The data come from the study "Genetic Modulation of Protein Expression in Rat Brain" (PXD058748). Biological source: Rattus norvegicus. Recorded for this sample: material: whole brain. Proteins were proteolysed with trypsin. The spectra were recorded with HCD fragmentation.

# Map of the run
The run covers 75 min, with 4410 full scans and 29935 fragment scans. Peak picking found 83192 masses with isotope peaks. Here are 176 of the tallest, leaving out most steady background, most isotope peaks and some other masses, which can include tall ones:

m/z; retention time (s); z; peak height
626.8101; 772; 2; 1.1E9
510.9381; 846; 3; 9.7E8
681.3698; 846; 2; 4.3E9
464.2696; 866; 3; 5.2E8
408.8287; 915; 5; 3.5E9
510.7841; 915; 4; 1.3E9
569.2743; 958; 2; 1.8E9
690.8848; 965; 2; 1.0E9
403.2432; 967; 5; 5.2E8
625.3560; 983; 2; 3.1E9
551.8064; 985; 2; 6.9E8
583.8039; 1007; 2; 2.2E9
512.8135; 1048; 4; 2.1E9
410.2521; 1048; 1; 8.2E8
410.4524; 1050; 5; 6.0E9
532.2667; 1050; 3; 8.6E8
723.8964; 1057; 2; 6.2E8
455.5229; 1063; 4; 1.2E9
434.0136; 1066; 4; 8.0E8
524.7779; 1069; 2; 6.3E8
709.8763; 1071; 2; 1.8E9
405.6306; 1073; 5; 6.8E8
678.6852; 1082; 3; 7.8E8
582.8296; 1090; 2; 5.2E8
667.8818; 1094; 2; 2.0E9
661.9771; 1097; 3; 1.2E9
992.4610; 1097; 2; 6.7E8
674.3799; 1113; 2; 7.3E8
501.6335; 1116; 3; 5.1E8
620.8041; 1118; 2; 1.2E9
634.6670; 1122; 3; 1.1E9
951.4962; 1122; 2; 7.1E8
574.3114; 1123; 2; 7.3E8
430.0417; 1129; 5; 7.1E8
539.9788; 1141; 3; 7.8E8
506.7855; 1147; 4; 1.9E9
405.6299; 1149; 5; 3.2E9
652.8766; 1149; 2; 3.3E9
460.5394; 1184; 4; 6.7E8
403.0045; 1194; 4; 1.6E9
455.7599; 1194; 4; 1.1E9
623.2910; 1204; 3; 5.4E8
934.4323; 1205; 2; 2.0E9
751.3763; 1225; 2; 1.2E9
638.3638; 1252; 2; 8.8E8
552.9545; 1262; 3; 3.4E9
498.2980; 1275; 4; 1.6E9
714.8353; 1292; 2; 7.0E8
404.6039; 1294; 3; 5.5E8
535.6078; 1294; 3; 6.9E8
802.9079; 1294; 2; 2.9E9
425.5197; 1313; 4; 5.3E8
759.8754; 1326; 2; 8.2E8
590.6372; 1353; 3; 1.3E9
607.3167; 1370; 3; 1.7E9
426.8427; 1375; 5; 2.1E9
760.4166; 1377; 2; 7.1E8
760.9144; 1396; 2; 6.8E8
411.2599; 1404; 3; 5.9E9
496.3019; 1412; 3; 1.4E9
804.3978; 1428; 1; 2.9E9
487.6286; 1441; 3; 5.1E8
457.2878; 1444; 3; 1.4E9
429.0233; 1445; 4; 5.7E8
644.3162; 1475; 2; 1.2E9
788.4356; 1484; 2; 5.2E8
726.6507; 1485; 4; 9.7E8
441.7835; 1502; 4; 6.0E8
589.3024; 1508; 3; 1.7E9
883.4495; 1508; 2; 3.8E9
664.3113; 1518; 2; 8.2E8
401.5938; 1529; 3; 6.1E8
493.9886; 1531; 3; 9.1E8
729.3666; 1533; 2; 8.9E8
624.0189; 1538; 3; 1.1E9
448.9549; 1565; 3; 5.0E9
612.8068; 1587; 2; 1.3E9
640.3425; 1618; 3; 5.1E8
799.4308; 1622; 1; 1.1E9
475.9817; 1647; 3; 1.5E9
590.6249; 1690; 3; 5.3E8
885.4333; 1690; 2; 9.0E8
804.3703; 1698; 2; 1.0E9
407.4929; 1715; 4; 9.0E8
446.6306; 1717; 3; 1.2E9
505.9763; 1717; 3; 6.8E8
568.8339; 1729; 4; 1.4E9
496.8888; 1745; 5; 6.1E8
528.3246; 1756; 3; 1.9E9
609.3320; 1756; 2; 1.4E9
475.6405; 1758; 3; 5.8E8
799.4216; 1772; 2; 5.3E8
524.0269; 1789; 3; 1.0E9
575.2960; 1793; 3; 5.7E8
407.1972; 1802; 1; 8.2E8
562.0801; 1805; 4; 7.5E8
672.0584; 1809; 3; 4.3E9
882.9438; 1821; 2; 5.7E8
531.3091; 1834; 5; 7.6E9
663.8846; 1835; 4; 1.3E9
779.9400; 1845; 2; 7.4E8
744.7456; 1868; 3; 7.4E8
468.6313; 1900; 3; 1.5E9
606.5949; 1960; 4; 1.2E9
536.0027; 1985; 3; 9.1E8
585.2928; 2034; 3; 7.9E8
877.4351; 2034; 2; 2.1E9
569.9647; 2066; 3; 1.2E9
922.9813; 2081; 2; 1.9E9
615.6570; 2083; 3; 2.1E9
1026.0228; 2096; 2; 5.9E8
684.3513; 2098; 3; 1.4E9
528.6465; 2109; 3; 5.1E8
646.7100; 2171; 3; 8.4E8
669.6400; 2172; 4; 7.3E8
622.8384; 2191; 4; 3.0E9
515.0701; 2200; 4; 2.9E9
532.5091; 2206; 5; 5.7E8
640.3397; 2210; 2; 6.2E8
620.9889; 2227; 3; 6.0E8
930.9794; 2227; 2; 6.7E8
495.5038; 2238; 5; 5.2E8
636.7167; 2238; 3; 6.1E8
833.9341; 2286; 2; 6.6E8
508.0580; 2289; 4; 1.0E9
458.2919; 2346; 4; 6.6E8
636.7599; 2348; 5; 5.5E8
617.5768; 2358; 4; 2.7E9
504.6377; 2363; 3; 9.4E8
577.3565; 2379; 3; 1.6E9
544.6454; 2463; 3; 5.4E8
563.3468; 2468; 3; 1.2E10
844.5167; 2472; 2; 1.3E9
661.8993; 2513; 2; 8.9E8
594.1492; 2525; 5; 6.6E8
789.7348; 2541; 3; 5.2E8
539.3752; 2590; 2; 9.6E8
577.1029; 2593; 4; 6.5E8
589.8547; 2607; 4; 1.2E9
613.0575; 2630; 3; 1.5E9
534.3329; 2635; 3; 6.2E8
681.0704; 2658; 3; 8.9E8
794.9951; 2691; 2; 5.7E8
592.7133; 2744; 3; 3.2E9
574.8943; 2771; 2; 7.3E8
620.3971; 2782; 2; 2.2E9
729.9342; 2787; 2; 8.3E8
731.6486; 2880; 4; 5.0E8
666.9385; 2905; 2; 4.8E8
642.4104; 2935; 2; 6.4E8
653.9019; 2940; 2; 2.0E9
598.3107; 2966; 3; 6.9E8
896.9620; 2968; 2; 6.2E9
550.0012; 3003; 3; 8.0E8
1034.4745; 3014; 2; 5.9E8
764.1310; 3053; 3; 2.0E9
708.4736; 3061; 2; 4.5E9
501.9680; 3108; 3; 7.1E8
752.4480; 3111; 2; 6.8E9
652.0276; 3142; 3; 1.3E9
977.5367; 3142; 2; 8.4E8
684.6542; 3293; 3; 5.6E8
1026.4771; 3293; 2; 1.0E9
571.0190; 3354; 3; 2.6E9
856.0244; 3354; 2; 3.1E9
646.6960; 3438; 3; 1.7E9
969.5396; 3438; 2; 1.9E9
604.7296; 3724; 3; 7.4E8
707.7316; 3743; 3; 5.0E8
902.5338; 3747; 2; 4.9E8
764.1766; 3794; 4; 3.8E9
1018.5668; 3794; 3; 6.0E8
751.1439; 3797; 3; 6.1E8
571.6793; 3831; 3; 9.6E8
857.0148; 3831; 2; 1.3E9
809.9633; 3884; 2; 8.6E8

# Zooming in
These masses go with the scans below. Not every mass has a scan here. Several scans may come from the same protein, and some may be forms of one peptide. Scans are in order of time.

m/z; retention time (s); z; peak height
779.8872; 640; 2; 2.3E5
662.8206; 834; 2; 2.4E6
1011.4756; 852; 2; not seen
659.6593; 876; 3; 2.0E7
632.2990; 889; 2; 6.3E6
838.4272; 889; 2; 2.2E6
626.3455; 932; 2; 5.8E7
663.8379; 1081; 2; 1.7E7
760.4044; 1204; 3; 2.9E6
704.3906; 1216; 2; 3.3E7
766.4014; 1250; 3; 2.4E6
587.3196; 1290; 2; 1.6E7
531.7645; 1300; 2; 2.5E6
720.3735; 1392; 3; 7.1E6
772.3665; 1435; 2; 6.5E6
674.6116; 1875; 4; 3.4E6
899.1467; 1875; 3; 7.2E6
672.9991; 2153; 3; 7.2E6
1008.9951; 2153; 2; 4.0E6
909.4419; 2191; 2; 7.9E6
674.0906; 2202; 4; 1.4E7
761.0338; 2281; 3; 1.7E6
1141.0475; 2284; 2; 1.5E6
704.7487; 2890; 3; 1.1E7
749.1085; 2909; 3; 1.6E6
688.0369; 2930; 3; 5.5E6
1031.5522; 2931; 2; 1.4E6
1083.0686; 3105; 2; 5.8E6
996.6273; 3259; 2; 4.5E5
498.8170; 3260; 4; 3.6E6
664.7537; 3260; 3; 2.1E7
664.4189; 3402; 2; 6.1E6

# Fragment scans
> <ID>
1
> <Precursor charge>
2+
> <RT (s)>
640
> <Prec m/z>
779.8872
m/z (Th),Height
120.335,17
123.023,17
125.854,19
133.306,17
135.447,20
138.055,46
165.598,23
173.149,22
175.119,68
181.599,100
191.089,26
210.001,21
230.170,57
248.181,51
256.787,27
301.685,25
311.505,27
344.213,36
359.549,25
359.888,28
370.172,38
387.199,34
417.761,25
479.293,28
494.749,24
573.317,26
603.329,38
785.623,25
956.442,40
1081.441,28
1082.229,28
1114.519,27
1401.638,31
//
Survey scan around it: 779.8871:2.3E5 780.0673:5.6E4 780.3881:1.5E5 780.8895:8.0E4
Assignment: [TMT6plex]-NTSAPSQQEPDR (prob. 85%); alternatively something unlisted (prob. 15%)
Annotated peaks: 175.119 y(1); 230.170 whole tag; 344.213 b(1); 370.172 y(3)-NH3; 387.199 y(3); 603.329 b(4); 956.442 y(8); 1114.519 y(10)

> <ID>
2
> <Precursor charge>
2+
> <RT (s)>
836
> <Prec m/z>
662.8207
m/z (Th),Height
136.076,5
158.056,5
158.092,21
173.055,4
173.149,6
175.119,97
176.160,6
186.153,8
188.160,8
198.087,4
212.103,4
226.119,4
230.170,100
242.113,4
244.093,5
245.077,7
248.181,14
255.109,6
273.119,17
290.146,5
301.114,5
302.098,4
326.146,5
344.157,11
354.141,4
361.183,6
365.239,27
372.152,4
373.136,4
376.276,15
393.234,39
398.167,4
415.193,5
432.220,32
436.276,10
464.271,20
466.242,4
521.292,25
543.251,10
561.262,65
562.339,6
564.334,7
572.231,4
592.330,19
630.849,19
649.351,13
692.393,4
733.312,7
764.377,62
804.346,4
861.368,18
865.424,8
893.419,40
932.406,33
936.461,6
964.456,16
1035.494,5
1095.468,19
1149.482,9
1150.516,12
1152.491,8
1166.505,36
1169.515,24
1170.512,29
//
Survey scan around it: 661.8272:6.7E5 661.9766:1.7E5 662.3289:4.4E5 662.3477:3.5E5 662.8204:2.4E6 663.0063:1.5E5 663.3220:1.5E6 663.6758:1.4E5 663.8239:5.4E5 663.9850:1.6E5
Assignment: [TMT6plex]-YAGAGDEAADR (prob. 99%)
Annotated peaks: 136.076 Y immonium; 158.092 y(1)-NH3; 173.055 internal GD; 175.119 y(1); 230.170 whole tag; 244.093 internal AGD; 245.077 internal DE; 273.119 y(2)-NH3; 290.146 y(2); 301.114 internal GAGD; 302.098 internal GDE; 344.157 y(3)-NH3; 361.183 y(3); 365.239 a(1); 373.136 internal AGDE; 393.234 b(1); 415.193 y(4)-NH3; 432.220 y(4); 436.276 a(2); 464.271 b(2); 521.292 b(3); 543.251 y(5)-H2O; 561.262 y(5); 564.334 a(4); 592.330 b(4); 649.351 b(5); 733.312 y(7); 764.377 b(6); 804.346 y(8); 861.368 y(9); 865.424 a(7); 893.419 b(7); 932.406 y(10); 936.461 a(8); 964.456 b(8); 1035.494 b(9); 1150.516 b(10)

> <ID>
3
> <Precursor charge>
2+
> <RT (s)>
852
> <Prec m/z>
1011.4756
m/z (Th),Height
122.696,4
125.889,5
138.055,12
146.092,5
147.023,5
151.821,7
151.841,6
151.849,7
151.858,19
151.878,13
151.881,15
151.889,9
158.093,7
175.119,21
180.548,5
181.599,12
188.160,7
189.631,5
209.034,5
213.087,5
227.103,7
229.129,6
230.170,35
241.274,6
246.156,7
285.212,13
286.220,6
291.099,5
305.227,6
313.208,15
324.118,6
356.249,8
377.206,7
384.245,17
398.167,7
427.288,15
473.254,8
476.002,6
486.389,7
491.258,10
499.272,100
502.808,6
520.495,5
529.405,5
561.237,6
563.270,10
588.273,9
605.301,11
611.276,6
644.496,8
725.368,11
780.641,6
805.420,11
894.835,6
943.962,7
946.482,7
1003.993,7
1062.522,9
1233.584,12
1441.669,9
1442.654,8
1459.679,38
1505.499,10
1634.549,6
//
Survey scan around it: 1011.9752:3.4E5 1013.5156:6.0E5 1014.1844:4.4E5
Assignment: [TMT6plex]-M[Oxidation]ADPEGNQETVNSSAAR (prob. 99%)
Annotated peaks: 158.093 y(1)-NH3; 175.119 y(1); 229.129 y(2)-NH3; 230.170 whole tag; 246.156 y(2); 377.206 b(1); 384.245 b(2)-CH4SO; 398.167 internal PEGN; 491.258 y(5); 499.272 b(3)-CH4SO; 563.270 b(3); 588.273 y(6)-NH3; 605.301 y(6); 725.368 b(5)-CH4SO; 805.420 y(8); 1062.522 y(10); 1233.584 y(12); 1441.669 y(14)-H2O; 1442.654 y(14)-NH3; 1459.679 y(14)

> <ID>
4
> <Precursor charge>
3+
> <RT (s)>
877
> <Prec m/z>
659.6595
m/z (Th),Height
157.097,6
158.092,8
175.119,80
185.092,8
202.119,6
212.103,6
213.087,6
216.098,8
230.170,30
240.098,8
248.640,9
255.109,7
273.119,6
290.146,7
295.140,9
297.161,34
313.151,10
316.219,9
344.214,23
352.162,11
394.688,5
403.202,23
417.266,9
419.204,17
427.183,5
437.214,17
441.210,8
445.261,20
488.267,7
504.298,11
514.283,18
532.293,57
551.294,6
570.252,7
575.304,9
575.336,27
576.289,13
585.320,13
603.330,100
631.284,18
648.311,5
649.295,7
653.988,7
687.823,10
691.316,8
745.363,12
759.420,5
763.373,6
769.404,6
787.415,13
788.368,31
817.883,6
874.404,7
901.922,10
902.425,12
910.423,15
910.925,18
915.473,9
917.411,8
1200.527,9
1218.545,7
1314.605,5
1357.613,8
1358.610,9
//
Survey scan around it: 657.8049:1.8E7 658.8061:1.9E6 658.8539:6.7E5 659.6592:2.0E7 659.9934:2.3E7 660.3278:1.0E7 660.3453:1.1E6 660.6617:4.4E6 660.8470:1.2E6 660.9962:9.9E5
Compared with scan 1, this peptide measures about 418.20 Da heavier. The peaks in common include that scan's b(1), b(4) and y(1).
Assignment: [TMT6plex]-NTSAPSQQEPDRFDR (prob. 99%)
Annotated peaks: 157.097 internal PS-CO; 158.092 y(1)-NH3; 175.119 y(1); 185.092 internal PS; 213.087 internal PD; 216.098 internal SQ; 230.170 whole tag; 273.119 y(2)-NH3; 290.146 y(2); 295.140 internal PSQ-H2O; 297.161 y(4)^2; 313.151 internal PSQ; 316.219 a(1); 344.214 b(1); 394.688 y(6)-NH3^2; 403.202 y(6)^2; 417.266 a(2); 419.204 y(3)-H2O; 437.214 y(3); 441.210 internal PSQQ; 445.261 b(2); 504.298 a(3); 514.283 b(3)-H2O; 532.293 b(3); 570.252 internal PSQQE; 575.304 y(4)-H2O; 575.336 a(4); 576.289 y(4)-NH3; 585.320 b(4)-H2O; 603.330 b(4); 631.284 internal PDRFD; 653.988 prec-NH3^3; 687.823 y(11)^2; 691.316 y(5)-NH3; 759.420 a(6); 769.404 b(6)-H2O; 787.415 b(6); 788.368 y(6)-NH3; 901.922 b(14)^2; 902.425 b(14)^2 M+1; 915.473 b(7); 917.411 y(7)-NH3; 1357.613 y(11)-NH3; 1358.610 y(11)-NH3 M+1

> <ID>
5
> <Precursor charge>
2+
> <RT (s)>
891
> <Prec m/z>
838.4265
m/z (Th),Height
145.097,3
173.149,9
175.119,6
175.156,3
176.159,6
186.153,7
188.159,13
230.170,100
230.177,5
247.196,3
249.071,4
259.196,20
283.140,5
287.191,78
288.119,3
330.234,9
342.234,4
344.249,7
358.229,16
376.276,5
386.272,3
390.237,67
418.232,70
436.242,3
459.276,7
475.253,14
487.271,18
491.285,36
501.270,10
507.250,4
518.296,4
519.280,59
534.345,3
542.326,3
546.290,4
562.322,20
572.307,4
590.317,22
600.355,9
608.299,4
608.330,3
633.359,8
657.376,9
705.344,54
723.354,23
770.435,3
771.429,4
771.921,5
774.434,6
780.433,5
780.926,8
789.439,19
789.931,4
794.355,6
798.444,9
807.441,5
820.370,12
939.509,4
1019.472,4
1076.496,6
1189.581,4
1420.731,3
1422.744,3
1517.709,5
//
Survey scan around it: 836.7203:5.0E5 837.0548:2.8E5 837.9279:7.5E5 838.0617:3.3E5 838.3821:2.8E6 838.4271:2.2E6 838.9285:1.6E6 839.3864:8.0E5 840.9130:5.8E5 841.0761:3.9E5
Assignment: [TMT6plex]-QELGPGQETGTSSR (prob. 90%)
Annotated peaks: 175.119 y(1); 230.170 whole tag; 330.234 a(1); 358.229 b(1); 459.276 a(2); 487.271 b(2); 507.250 y(5); 600.355 b(3); 608.299 y(6); 657.376 b(4); 939.509 b(7); 1019.472 y(10); 1076.496 y(11); 1189.581 y(12)

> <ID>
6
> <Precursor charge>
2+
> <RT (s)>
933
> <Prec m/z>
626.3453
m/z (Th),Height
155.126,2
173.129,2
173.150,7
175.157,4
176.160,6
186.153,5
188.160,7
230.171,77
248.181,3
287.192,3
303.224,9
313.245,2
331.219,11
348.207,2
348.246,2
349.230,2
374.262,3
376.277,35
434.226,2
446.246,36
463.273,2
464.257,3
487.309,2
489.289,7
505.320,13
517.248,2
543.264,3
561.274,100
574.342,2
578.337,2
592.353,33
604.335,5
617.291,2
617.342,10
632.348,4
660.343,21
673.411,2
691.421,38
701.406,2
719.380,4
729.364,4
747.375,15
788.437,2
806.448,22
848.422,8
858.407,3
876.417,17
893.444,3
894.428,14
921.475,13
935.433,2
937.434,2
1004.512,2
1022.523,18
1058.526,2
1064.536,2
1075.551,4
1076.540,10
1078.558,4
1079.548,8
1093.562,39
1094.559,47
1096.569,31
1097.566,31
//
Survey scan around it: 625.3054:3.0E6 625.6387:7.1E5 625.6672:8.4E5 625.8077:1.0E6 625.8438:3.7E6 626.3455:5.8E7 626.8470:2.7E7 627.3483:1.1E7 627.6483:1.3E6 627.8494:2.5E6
Assignment: [TMT6plex]-TDDVSEK[TMT6plex] (prob. 99%)
Annotated peaks: 230.171 whole tag; 303.224 a(1); 331.219 b(1); 376.277 y(1); 446.246 b(2); 487.309 y(2)-H2O; 505.320 y(2); 543.264 b(3)-H2O; 561.274 b(3); 574.342 y(3)-H2O; 592.353 y(3); 617.342 prec-H2O^2; 632.348 a(4); 660.343 b(4); 673.411 y(4)-H2O; 691.421 y(4); 719.380 a(5); 729.364 b(5)-H2O; 747.375 b(5); 788.437 y(5)-H2O; 806.448 y(5); 848.422 a(6); 858.407 b(6)-H2O; 876.417 b(6); 921.475 y(6)

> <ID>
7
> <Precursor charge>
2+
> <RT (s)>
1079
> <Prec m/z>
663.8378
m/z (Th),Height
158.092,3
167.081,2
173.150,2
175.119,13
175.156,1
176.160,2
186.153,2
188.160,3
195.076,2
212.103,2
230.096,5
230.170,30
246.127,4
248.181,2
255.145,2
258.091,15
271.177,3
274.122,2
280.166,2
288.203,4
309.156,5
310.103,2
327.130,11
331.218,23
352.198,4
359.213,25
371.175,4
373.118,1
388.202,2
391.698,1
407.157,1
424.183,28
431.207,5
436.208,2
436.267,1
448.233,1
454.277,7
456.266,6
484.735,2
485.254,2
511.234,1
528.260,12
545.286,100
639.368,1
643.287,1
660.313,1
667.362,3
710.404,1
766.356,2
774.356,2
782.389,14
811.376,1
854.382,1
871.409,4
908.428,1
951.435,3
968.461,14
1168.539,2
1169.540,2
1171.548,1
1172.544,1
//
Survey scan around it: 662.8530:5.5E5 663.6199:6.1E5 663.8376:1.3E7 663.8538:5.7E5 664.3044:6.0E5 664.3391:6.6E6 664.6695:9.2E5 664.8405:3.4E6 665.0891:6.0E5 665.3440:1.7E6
Assignment: [TMT6plex]-EPPNDPC[Carbamidomethyl]LR (prob. 99%)
Annotated peaks: 158.092 y(1)-NH3; 175.119 y(1); 212.103 internal PN; 230.096 internal PC[Carbamidomethyl]-CO; 230.170 whole tag; 246.127 internal C[Carbamidomethyl]L-CO; 258.091 internal PC[Carbamidomethyl]; 271.177 y(2)-NH3; 274.122 internal C[Carbamidomethyl]L; 288.203 y(2); 309.156 internal PPN; 327.130 internal PND; 331.218 a(1); 359.213 b(1); 371.175 internal PC[Carbamidomethyl]L; 373.118 internal DPC[Carbamidomethyl]; 424.183 internal PPND; 431.207 y(3)-NH3; 436.208 y(7)^2; 448.233 y(3); 456.266 b(2); 484.735 y(8)^2; 528.260 y(4)-NH3; 545.286 y(4); 639.368 a(4); 643.287 y(5)-NH3; 660.313 y(5); 667.362 b(4); 774.356 y(6); 782.389 b(5); 854.382 y(7)-NH3; 871.409 y(7); 951.435 y(8)-NH3; 968.461 y(8)

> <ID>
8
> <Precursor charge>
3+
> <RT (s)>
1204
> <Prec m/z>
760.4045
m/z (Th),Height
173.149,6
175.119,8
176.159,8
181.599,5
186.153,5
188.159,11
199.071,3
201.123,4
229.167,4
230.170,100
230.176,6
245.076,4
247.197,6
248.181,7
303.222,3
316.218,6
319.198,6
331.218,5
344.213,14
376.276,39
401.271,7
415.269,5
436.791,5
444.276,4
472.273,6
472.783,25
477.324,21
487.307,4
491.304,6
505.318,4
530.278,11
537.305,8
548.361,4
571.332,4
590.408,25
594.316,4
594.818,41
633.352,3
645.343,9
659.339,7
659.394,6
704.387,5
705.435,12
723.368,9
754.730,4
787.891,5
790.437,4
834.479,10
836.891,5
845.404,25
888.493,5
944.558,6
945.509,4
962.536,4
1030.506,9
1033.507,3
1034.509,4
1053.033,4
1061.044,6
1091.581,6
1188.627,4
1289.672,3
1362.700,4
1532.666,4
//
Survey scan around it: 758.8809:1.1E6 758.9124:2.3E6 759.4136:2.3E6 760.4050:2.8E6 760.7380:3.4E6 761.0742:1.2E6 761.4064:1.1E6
Assignment: [TMT6plex]-NQK[TMT6plex]DEDEQEDLTK[TMT6plex] (prob. 99%)
Annotated peaks: 230.170 whole tag; 245.076 internal DE; 316.218 a(1); 344.213 b(1); 376.276 y(1); 415.269 b(3)^2; 444.276 a(2); 472.273 b(2); 472.783 b(4)^2; 477.324 y(2); 537.305 b(5)^2; 590.408 y(3); 594.818 b(6)^2; 659.339 b(7)^2; 705.435 y(4); 723.368 b(8)^2; 754.730 prec-NH3^3; 787.891 b(9)^2; 834.479 y(5); 836.891 b(10)-NH3^2; 845.404 b(10)^2; 944.558 b(4); 945.509 y(6)-NH3; 962.536 y(6); 1091.581 y(7); 1188.627 b(6)

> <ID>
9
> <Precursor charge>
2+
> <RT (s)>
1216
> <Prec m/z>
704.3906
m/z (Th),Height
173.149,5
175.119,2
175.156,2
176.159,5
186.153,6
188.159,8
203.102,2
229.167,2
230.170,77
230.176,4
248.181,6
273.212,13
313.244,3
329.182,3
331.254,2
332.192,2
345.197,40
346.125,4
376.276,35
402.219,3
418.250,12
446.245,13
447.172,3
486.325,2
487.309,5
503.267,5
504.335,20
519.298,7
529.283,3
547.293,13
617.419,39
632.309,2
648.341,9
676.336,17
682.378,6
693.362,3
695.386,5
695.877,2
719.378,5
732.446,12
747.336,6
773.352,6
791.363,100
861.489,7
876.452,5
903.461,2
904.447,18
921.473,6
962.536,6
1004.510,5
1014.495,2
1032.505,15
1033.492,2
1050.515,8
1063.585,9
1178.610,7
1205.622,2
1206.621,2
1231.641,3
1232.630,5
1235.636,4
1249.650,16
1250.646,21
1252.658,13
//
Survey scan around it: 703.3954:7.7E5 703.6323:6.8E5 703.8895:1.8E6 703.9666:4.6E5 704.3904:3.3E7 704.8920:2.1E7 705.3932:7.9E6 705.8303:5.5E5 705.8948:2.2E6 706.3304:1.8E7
Assignment: [TMT6plex]-DTTEDLQK[TMT6plex] (prob. 99%)
Annotated peaks: 203.102 internal TT; 230.170 whole tag; 345.197 b(1); 346.125 internal TED; 376.276 y(1); 418.250 a(2); 446.245 b(2); 447.172 internal TTED; 486.325 y(2)-H2O; 487.309 y(2)-NH3; 504.335 y(2); 519.298 a(3); 529.283 b(3)-H2O; 547.293 b(3); 617.419 y(3); 648.341 a(4); 676.336 b(4); 695.386 prec-H2O^2; 695.877 prec-NH3^2; 732.446 y(4); 773.352 b(5)-H2O; 791.363 b(5); 861.489 y(5); 876.452 a(6); 904.447 b(6); 962.536 y(6); 1004.510 a(7); 1014.495 b(7)-H2O; 1032.505 b(7); 1063.585 y(7)

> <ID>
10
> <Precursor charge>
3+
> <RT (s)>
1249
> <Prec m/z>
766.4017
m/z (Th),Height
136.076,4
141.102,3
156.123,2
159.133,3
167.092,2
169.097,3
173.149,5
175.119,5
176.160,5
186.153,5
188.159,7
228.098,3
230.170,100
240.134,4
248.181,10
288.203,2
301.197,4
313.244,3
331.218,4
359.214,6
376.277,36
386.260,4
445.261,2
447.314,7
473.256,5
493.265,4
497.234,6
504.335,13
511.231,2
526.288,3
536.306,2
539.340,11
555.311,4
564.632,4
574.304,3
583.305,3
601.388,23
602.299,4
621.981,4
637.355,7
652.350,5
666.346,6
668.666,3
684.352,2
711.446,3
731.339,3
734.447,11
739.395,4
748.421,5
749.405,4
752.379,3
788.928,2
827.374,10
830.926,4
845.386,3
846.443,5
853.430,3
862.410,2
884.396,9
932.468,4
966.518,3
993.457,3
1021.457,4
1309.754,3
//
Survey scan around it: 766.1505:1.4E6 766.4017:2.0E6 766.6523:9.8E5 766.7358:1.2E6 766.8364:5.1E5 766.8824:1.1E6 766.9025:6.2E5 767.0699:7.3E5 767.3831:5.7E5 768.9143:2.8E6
Assignment: [TMT6plex]-ENEENK[TMT6plex]ELTDTC[Carbamidomethyl]K[TMT6plex] (prob. 99%)
Annotated peaks: 230.170 whole tag; 331.218 a(1); 359.214 b(1); 376.277 y(1); 445.261 a(2); 473.256 b(2); 536.306 y(2); 574.304 a(3); 602.299 b(3); 637.355 y(3); 666.346 b(7)^2; 731.339 b(4); 752.379 y(4); 827.374 b(5)-H2O; 830.926 b(10)^2; 845.386 b(5); 853.430 y(5); 966.518 y(6)

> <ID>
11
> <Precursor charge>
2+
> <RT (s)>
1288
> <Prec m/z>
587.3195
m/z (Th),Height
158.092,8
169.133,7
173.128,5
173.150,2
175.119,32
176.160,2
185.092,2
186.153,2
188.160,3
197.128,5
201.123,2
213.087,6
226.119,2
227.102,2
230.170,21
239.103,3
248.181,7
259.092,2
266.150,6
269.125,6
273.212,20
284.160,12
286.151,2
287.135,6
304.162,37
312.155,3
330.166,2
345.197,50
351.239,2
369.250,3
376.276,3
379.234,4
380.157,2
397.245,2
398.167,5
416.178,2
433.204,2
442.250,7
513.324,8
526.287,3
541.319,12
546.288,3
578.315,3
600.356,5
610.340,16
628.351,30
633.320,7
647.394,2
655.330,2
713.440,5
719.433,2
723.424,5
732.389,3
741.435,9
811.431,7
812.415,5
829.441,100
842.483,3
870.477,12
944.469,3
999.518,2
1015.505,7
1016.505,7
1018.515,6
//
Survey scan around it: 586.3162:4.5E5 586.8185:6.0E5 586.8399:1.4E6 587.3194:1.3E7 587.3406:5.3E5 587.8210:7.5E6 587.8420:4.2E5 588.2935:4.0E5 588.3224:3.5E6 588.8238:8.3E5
Assignment: [TMT6plex]-DPVSIEER (prob. 65%); alternatively [TMT6plex]-DPVSLEER (prob. 35%)
These differ only by I and L, which have the same mass.
Annotated peaks, taking the likeliest candidate: 158.092 y(1)-NH3; 169.133 internal PV-CO; 173.128 internal SI-CO; 175.119 y(1); 197.128 internal PV; 201.123 internal SI; 230.170 whole tag; 259.092 internal EE; 266.150 internal PVS-H2O; 284.160 internal PVS; 286.151 y(2)-H2O; 287.135 y(2)-NH3; 304.162 y(2); 312.155 internal SIE-H2O; 330.166 internal SIE; 345.197 b(1); 397.245 internal PVSI; 416.178 y(3)-NH3; 433.204 y(3); 442.250 b(2); 513.324 a(3); 526.287 internal PVSIE; 541.319 b(3); 546.288 y(4); 578.315 prec-H2O^2; 600.356 a(4); 610.340 b(4)-H2O; 628.351 b(4); 633.320 y(5); 655.330 internal PVSIEE; 713.440 a(5); 723.424 b(5)-H2O; 732.389 y(6); 741.435 b(5); 811.431 y(7)-H2O; 812.415 y(7)-NH3; 829.441 y(7); 842.483 a(6); 870.477 b(6); 999.518 b(7)

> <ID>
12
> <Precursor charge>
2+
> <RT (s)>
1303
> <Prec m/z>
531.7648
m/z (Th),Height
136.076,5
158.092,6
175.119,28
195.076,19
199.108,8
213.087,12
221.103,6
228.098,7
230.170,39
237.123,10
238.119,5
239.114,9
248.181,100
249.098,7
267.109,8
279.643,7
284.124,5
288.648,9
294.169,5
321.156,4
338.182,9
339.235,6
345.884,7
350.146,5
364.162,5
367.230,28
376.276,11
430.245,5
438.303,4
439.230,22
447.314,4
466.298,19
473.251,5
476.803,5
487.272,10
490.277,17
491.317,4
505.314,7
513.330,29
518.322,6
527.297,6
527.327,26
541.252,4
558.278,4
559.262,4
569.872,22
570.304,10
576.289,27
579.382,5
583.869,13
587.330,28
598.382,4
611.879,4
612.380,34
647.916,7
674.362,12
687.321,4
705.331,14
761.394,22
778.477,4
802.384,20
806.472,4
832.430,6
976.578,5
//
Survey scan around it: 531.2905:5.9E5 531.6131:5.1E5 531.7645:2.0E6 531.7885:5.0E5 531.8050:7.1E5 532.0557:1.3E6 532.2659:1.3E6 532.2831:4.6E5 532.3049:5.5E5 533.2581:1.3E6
Assignment: [Acetyl]-TSASSPPAFR (prob. 99%)
Annotated peaks: 158.092 y(1)-NH3; 175.119 y(1); 213.087 b(2)-H2O; 284.124 b(3)-H2O; 294.169 y(5)^2; 473.251 y(4)-NH3; 490.277 y(4); 570.304 y(5)-NH3; 587.330 y(5); 674.362 y(6); 761.394 y(7); 832.430 y(8)

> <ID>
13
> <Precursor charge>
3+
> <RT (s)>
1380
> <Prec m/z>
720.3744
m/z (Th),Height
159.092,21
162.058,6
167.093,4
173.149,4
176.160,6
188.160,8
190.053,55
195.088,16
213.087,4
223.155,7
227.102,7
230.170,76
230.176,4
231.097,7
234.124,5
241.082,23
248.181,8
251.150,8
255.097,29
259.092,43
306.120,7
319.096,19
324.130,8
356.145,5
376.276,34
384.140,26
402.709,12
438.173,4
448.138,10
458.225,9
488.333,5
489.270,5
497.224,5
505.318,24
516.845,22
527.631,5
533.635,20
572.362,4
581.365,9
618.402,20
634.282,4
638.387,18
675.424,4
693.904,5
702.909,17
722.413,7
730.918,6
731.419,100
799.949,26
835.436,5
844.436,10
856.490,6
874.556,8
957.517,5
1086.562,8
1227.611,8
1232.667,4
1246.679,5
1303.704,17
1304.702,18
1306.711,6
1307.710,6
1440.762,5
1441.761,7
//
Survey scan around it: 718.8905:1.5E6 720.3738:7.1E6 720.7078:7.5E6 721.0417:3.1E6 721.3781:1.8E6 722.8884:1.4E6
Assignment: [Acetyl]-M[Oxidation]EELHGENEGK[TMT6plex]LEK[TMT6plex] (prob. 99%)
Annotated peaks: 162.058 a(1); 167.093 internal HG-CO; 190.053 b(1); 195.088 internal HG; 223.155 internal LH-CO; 230.170 whole tag; 231.097 internal EE-CO; 241.082 internal EE-H2O; 251.150 internal LH; 255.097 b(2)-CH4SO; 259.092 internal EE; 306.120 internal HGE-H2O; 319.096 b(2); 324.130 internal HGE; 376.276 y(1); 384.140 b(3)-CH4SO; 438.173 internal HGEN; 448.138 b(3); 488.333 y(4)^2; 497.224 b(4)-CH4SO; 505.318 y(2); 516.845 y(5)^2; 572.362 y(6)-H2O^2; 581.365 y(6)^2; 618.402 y(3); 634.282 b(5)-CH4SO; 638.387 y(7)^2; 693.904 y(8)-H2O^2; 702.909 y(8)^2; 722.413 y(9)-H2O^2; 731.419 y(9)^2; 799.949 y(10)^2; 856.490 y(11)^2

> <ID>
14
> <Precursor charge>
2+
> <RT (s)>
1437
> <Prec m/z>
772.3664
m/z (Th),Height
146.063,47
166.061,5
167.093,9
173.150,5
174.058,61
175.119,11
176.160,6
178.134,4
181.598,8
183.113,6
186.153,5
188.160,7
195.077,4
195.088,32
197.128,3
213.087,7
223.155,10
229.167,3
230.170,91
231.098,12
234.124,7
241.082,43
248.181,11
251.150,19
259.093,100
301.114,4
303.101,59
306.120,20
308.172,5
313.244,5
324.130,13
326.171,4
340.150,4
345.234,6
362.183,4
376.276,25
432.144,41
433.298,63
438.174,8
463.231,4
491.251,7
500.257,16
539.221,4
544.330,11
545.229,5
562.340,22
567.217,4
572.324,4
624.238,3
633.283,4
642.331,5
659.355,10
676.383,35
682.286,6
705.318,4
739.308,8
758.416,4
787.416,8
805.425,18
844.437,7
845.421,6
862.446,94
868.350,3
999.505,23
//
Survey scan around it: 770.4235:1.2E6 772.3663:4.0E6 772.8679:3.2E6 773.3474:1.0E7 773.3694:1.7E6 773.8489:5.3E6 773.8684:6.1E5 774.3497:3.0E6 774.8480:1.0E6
Assignment: [Acetyl]-MEELHGENEGK[TMT6plex] (prob. 99%)
Annotated peaks: 146.063 a(1); 167.093 internal HG-CO; 174.058 b(1); 195.088 internal HG; 223.155 internal LH-CO; 230.170 whole tag; 231.098 internal EE-CO; 241.082 internal EE-H2O; 251.150 internal LH; 259.093 internal EE; 301.114 internal GEN; 303.101 b(2); 306.120 internal HGE-H2O; 308.172 internal LHG; 324.130 internal HGE; 376.276 y(1); 432.144 b(3); 433.298 y(2); 438.174 internal HGEN; 491.251 y(7)-H2O^2; 500.257 y(7)^2; 544.330 y(3)-H2O; 545.229 b(4); 562.340 y(3); 659.355 y(4)-NH3; 676.383 y(4); 682.286 b(5); 739.308 b(6); 787.416 y(5)-H2O; 805.425 y(5); 844.437 y(6)-H2O; 845.421 y(6)-NH3; 862.446 y(6); 868.350 b(7); 999.505 y(7)

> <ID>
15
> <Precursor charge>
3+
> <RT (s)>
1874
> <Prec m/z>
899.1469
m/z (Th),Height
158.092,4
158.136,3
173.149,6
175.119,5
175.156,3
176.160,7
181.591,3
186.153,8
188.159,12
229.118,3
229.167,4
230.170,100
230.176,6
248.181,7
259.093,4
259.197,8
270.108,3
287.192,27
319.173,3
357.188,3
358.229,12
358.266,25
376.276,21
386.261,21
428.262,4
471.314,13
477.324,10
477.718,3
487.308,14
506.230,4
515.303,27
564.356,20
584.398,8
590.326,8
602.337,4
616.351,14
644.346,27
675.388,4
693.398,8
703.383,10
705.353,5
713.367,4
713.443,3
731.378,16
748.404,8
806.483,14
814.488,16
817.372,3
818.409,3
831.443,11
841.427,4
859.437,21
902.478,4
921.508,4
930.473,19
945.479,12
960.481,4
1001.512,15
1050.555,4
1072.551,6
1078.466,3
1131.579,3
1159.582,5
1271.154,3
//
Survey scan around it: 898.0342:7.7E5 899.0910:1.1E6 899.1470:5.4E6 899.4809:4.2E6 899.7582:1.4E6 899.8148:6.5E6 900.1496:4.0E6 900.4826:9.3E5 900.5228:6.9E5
Assignment: [TMT6plex]-GVEESQAAASEK[TMT6plex]EDLESTK[TMT6plex] (prob. 99%)
Annotated peaks: 229.118 internal VE; 230.170 whole tag; 259.093 internal EE; 259.197 a(1); 287.192 b(1); 358.266 a(2); 376.276 y(1); 386.261 b(2); 477.324 y(2); 487.308 a(3); 515.303 b(3); 564.356 y(3); 602.337 internal K[TMT6plex]ED; 616.351 a(4); 644.346 b(4); 675.388 y(4)-H2O; 693.398 y(4); 703.383 a(5); 713.367 b(5)-H2O; 731.378 b(5); 806.483 y(5); 831.443 a(6); 841.427 b(6)-H2O; 859.437 b(6); 902.478 a(7); 921.508 y(6); 930.473 b(7); 945.479 b(14)^2; 1001.512 b(8); 1050.555 y(7); 1072.551 b(9); 1131.579 a(10); 1159.582 b(10)

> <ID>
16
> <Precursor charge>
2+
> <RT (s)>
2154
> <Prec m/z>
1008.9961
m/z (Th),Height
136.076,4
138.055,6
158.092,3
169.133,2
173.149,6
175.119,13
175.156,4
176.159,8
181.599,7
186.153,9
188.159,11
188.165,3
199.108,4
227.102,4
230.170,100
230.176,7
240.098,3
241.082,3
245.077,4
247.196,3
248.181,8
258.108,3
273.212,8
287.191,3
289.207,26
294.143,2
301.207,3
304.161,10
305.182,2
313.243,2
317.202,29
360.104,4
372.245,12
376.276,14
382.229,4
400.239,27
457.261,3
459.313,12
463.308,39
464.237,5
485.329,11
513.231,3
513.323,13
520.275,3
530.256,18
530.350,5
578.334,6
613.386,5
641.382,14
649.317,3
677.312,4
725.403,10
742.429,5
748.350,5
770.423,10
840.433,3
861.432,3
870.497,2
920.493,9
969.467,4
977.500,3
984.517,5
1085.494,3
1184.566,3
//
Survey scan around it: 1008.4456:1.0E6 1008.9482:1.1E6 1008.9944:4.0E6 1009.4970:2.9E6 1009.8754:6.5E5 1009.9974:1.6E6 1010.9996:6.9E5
Assignment: [TMT6plex]-SM[Oxidation]IQEVDEDFDSK[TMT6plex] (prob. 99%)
Annotated peaks: 230.170 whole tag; 289.207 a(1); 317.202 b(1); 360.104 internal DED; 376.276 y(1); 400.239 b(2)-CH4SO; 463.308 y(2); 464.237 b(2); 513.323 b(3)-CH4SO; 578.334 y(3); 641.382 b(4)-CH4SO; 725.403 y(4); 770.423 b(5)-CH4SO; 840.433 y(5); 969.467 y(6); 984.517 b(7)-CH4SO

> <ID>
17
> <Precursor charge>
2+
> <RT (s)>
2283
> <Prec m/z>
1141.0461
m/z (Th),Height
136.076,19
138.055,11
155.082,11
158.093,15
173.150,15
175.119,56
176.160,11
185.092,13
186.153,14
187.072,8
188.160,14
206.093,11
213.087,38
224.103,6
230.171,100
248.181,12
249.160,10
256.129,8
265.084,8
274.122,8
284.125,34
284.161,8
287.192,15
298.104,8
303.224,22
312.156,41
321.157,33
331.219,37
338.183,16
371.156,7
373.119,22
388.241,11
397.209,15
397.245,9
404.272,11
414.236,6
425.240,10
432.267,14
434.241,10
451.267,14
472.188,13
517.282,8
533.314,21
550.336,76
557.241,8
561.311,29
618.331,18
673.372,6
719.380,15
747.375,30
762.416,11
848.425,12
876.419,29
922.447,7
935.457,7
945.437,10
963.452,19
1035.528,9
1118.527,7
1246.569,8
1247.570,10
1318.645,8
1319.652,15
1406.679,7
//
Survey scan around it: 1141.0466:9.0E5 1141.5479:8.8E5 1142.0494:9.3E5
Assignment: [TMT6plex]-TTEGEESPGELC[Carbamidomethyl]PDVLYR (prob. 99%)
Annotated peaks: 136.076 Y immonium; 155.082 internal PG; 158.093 y(1)-NH3; 175.119 y(1); 185.092 internal SP; 187.072 internal EG; 213.087 internal PD; 230.171 whole tag; 274.122 internal LC[Carbamidomethyl]; 284.125 internal PGE; 303.224 a(1); 312.156 internal PDV; 321.157 y(2)-NH3; 331.219 b(1); 338.183 y(2); 371.156 internal ESPG; 373.119 internal C[Carbamidomethyl]PD; 397.209 internal PGEL; 404.272 a(2); 425.240 internal PDVL; 432.267 b(2); 434.241 y(3)-NH3; 451.267 y(3); 472.188 internal C[Carbamidomethyl]PDV; 533.314 a(3); 550.336 y(4); 557.241 internal PGELC[Carbamidomethyl]; 561.311 b(3); 618.331 b(4); 719.380 a(5); 747.375 b(5); 762.416 y(6); 848.425 a(6); 876.419 b(6); 922.447 y(7); 935.457 a(7); 945.437 b(7)-H2O; 963.452 b(7); 1035.528 y(8); 1246.569 b(10); 1247.570 b(10) M+1; 1318.645 y(11)

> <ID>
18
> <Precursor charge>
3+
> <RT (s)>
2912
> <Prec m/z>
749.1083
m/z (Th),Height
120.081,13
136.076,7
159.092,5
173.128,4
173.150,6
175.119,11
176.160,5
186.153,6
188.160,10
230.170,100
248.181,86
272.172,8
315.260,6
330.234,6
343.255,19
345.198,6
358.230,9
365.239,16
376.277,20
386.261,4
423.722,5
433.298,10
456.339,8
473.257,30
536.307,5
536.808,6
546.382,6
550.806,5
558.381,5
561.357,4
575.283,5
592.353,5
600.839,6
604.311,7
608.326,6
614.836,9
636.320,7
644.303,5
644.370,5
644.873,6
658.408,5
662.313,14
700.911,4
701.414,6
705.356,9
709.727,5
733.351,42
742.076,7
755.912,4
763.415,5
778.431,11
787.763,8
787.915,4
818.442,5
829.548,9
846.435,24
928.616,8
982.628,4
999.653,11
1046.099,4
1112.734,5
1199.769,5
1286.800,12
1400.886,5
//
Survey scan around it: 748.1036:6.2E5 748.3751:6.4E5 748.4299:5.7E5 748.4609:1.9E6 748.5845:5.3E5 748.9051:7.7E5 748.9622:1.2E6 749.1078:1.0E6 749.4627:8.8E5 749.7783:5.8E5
Assignment: [TMT6plex]-QC[Carbamidomethyl]GSALISSLAVSLK[TMT6plex]PR (prob. 99%)
Annotated peaks: 175.119 y(1); 230.170 whole tag; 272.172 y(2); 330.234 a(1); 358.230 b(1); 558.381 internal SLK[TMT6plex]; 575.283 b(3); 644.303 b(4)-H2O; 662.313 b(4); 705.356 a(5); 733.351 b(5); 818.442 a(6); 829.548 y(5); 846.435 b(6); 928.616 y(6); 982.628 y(7)-NH3; 999.653 y(7); 1112.734 y(8); 1199.769 y(9); 1286.800 y(10)

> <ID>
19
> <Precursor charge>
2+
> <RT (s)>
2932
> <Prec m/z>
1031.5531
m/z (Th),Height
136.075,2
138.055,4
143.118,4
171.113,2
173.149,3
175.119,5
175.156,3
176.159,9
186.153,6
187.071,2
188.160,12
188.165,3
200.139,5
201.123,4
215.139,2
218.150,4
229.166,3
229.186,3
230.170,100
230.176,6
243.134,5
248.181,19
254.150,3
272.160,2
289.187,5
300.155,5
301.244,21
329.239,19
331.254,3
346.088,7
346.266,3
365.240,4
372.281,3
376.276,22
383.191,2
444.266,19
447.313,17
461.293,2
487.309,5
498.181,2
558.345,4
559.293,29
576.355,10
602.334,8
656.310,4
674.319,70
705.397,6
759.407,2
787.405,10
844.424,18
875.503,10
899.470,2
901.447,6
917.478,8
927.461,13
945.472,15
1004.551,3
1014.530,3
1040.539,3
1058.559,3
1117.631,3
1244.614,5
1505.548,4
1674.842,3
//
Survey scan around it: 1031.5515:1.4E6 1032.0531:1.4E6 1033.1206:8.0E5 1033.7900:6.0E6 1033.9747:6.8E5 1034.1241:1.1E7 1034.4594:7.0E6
Assignment: [TMT6plex]-VDDDLGTIEGLEEAK[TMT6plex] (prob. 99%)
Annotated peaks: 143.118 internal LG-CO; 171.113 internal LG; 187.071 internal EG; 215.139 internal TI; 230.170 whole tag; 243.134 internal IE; 254.150 internal LGT-H2O; 272.160 internal LGT; 300.155 internal IEG; 301.244 a(1); 329.239 b(1); 346.088 internal DDD; 376.276 y(1); 444.266 b(2); 447.313 y(2); 558.345 y(3)-H2O; 559.293 b(3); 576.355 y(3); 656.310 b(4)-H2O; 674.319 b(4); 705.397 y(4); 759.407 a(5); 787.405 b(5); 844.424 b(6); 875.503 y(6); 917.478 a(7); 927.461 b(7)-H2O; 945.472 b(7); 1004.551 y(7); 1040.539 b(8)-H2O; 1058.559 b(8); 1117.631 y(8); 1244.614 b(10)

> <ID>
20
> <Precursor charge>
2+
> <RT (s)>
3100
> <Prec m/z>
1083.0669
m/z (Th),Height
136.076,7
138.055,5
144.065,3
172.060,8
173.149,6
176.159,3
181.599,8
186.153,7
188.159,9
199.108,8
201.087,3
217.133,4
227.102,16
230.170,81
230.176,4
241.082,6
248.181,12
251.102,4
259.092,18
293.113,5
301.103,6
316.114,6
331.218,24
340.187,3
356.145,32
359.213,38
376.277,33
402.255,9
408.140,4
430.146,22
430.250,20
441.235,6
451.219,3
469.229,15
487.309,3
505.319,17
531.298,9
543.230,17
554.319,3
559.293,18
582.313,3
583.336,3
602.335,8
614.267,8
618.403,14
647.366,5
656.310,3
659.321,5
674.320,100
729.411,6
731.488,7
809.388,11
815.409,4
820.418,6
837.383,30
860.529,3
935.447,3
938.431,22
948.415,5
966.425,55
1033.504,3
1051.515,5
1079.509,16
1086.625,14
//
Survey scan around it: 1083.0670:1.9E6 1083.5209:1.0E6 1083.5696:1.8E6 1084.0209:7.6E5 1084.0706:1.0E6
Assignment: [TMT6plex]-EAEDYELPEEILEK[TMT6plex] (prob. 99%)
Annotated peaks: 136.076 Y immonium; 199.108 internal PE-CO; 201.087 internal AE; 227.102 internal PE; 230.170 whole tag; 241.082 internal EE-H2O; 259.092 internal EE; 293.113 internal YE; 316.114 internal AED; 331.218 a(1); 340.187 internal ELP; 356.145 internal PEE; 359.213 b(1); 376.277 y(1); 402.255 a(2); 408.140 internal EDY; 430.250 b(2); 469.229 internal ELPE; 487.309 y(2)-H2O; 505.319 y(2); 531.298 a(3); 559.293 b(3); 582.313 internal PEEIL; 618.403 y(3); 656.310 b(4)-H2O; 674.320 b(4); 731.488 y(4); 809.388 a(5); 837.383 b(5); 860.529 y(5); 938.431 a(6); 948.415 b(6)-H2O; 966.425 b(6); 1051.515 a(7); 1079.509 b(7); 1086.625 y(7)

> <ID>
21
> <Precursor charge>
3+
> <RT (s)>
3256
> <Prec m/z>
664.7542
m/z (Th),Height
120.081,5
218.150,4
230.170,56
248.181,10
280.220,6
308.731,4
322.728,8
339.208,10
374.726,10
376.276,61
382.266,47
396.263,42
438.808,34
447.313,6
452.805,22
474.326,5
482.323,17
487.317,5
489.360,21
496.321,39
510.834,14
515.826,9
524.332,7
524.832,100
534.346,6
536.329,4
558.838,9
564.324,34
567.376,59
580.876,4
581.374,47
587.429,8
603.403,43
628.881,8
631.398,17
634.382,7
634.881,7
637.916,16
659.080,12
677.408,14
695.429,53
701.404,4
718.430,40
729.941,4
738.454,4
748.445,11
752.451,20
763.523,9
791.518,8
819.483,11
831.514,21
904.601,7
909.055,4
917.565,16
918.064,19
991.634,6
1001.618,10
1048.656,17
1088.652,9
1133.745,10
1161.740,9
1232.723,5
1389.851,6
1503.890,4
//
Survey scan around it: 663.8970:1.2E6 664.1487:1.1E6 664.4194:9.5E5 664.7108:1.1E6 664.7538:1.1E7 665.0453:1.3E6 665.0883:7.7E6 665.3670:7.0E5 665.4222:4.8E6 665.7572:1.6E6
Assignment: [TMT6plex]-K[TMT6plex]GFLSGLLDNIK[TMT6plex] (prob. 99%)
Annotated peaks: 120.081 F immonium; 230.170 whole tag; 322.728 b(2)^2; 376.276 y(1); 396.263 b(3)^2; 452.805 b(4)^2; 487.317 b(5)-H2O^2; 489.360 y(2); 496.321 b(5)^2; 515.826 b(6)-H2O^2; 524.832 b(6)^2; 581.374 b(7)^2; 587.429 b(1); 603.403 y(3); 637.916 b(8)^2; 659.080 prec-NH3^3; 695.429 b(9)^2; 701.404 y(4)-NH3; 718.430 y(4); 752.451 b(10)^2; 763.523 a(3); 791.518 b(3); 831.514 y(5); 904.601 b(4); 991.634 b(5); 1001.618 y(7); 1048.656 b(6); 1088.652 y(8); 1133.745 a(7); 1161.740 b(7); 1389.851 b(9); 1503.890 b(10)

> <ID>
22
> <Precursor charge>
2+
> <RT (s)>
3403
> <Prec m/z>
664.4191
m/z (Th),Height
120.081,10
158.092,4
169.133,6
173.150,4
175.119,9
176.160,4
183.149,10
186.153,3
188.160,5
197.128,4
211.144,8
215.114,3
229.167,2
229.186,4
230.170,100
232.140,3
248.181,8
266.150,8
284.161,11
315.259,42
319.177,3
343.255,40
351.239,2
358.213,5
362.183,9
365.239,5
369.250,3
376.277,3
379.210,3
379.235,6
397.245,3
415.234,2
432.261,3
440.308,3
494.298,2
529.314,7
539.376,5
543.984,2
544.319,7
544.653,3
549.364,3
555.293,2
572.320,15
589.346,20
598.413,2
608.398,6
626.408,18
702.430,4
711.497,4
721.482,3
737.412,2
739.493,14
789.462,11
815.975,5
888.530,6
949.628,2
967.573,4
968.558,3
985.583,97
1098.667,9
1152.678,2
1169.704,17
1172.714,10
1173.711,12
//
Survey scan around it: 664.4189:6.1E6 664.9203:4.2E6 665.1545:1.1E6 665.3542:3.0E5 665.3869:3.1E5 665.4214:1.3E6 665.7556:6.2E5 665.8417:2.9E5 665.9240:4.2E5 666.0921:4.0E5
Assignment: [TMT6plex]-LPVSIPLFGR (prob. 99%)
Annotated peaks: 120.081 F immonium; 158.092 y(1)-NH3; 169.133 internal PV-CO; 175.119 y(1); 183.149 internal IP-CO; 197.128 internal PV; 211.144 internal IP; 215.114 y(2)-NH3; 230.170 whole tag; 232.140 y(2); 266.150 internal PVS-H2O; 284.161 internal PVS; 315.259 a(1); 343.255 b(1); 358.213 internal PLF; 362.183 y(3)-NH3; 379.210 y(3); 397.245 internal PVSI; 415.234 internal PLFG; 440.308 b(2); 494.298 internal PVSIP; 539.376 b(3); 572.320 y(5)-NH3; 589.346 y(5); 598.413 a(4); 608.398 b(4)-H2O; 626.408 b(4); 702.430 y(6); 711.497 a(5); 721.482 b(5)-H2O; 739.493 b(5); 789.462 y(7); 888.530 y(8); 949.628 b(7); 967.573 y(9)-H2O; 968.558 y(9)-NH3; 985.583 y(9)

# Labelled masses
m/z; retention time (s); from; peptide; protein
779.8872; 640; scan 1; [TMT6plex]-NTSAPSQQEPDR; Trpv2
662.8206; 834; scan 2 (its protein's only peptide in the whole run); [TMT6plex]-YAGAGDEAADR; Dgcr6 (rests on one peptide)
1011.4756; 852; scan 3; [TMT6plex]-M[Oxidation]ADPEGNQETVNSSAAR; Trip12
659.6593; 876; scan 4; [TMT6plex]-NTSAPSQQEPDRFDR; Trpv2
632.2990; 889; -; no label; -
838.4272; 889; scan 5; [TMT6plex]-QELGPGQETGTSSR; Mtcl1
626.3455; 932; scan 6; [TMT6plex]-TDDVSEK[TMT6plex]; Atp8a1
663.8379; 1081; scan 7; [TMT6plex]-EPPNDPC[Carbamidomethyl]LR; Cyfip2
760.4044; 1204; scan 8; [TMT6plex]-NQK[TMT6plex]DEDEQEDLTK[TMT6plex]; Smarcc1
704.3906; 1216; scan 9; [TMT6plex]-DTTEDLQK[TMT6plex]; Tmed8
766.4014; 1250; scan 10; [TMT6plex]-ENEENK[TMT6plex]ELTDTC[Carbamidomethyl]K[TMT6plex]; Smarcc1
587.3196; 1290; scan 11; [TMT6plex]-DPVSIEER (I or L uncertain); Mtcl1
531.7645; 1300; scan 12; [Acetyl]-TSASSPPAFR; Trpv2
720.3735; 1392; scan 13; [Acetyl]-M[Oxidation]EELHGENEGK[TMT6plex]LEK[TMT6plex]; Tceal6
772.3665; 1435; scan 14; [Acetyl]-MEELHGENEGK[TMT6plex]; Tceal6
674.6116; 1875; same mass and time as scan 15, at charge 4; [TMT6plex]-GVEESQAAASEK[TMT6plex]EDLESTK[TMT6plex]; Tmed8
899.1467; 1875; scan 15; [TMT6plex]-GVEESQAAASEK[TMT6plex]EDLESTK[TMT6plex]; Tmed8
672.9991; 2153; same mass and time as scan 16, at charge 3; [TMT6plex]-SM[Oxidation]IQEVDEDFDSK[TMT6plex]; Efhd2
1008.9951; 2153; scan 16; [TMT6plex]-SM[Oxidation]IQEVDEDFDSK[TMT6plex]; Efhd2
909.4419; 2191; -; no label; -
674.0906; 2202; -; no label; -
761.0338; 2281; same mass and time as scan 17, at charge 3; [TMT6plex]-TTEGEESPGELC[Carbamidomethyl]PDVLYR; Msto1
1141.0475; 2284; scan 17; [TMT6plex]-TTEGEESPGELC[Carbamidomethyl]PDVLYR; Msto1
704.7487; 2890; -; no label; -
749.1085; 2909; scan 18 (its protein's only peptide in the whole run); [TMT6plex]-QC[Carbamidomethyl]GSALISSLAVSLK[TMT6plex]PR; Cwf19l1 (rests on one peptide)
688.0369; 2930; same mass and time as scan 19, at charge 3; [TMT6plex]-VDDDLGTIEGLEEAK[TMT6plex]; Myh10
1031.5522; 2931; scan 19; [TMT6plex]-VDDDLGTIEGLEEAK[TMT6plex]; Myh10
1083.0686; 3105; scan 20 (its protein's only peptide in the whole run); [TMT6plex]-EAEDYELPEEILEK[TMT6plex]; Dlgap3 (rests on one peptide)
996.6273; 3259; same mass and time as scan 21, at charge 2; [TMT6plex]-K[TMT6plex]GFLSGLLDNIK[TMT6plex]; Timm44
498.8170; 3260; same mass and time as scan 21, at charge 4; [TMT6plex]-K[TMT6plex]GFLSGLLDNIK[TMT6plex]; Timm44
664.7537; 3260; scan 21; [TMT6plex]-K[TMT6plex]GFLSGLLDNIK[TMT6plex]; Timm44
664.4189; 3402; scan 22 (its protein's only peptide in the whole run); [TMT6plex]-LPVSIPLFGR; Prr7 (rests on one peptide)

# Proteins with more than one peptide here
- Scans 1, 4 and 12: 3 peptides of Transient receptor potential cation channel subfamily V member 2 (Trpv2, Q9WUD2). These scans cover residues 2-11 and 63-77 of its 761 residues.
- Scans 5 and 11: 2 peptides of Microtubule crosslinking factor 1 (Mtcl1, A0A8I6AVZ7). These scans cover residues 1821-1834 and 1964-1971 of its 1983 residues.
- Scans 8 and 10: 2 peptides of SWI/SNF related, matrix associated, actin dependent regulator of chromatin, subfamily c, member 1 (Predicted), isoform CRA_a (Smarcc1, A6I3D4). These scans cover residues 356-368 and 833-845 of its 1102 residues.
- Scans 9 and 15: 2 peptides of GOLD domain-containing protein (Tmed8, A0ABK0M1P8). These scans cover residues 30-48 and 77-84 of its 326 residues.
- Scans 13 and 14: 2 peptides of Transcription elongation factor A like 3 (Tceal6, M0RBL8). These scans cover residues 1-14 of its 199 residues.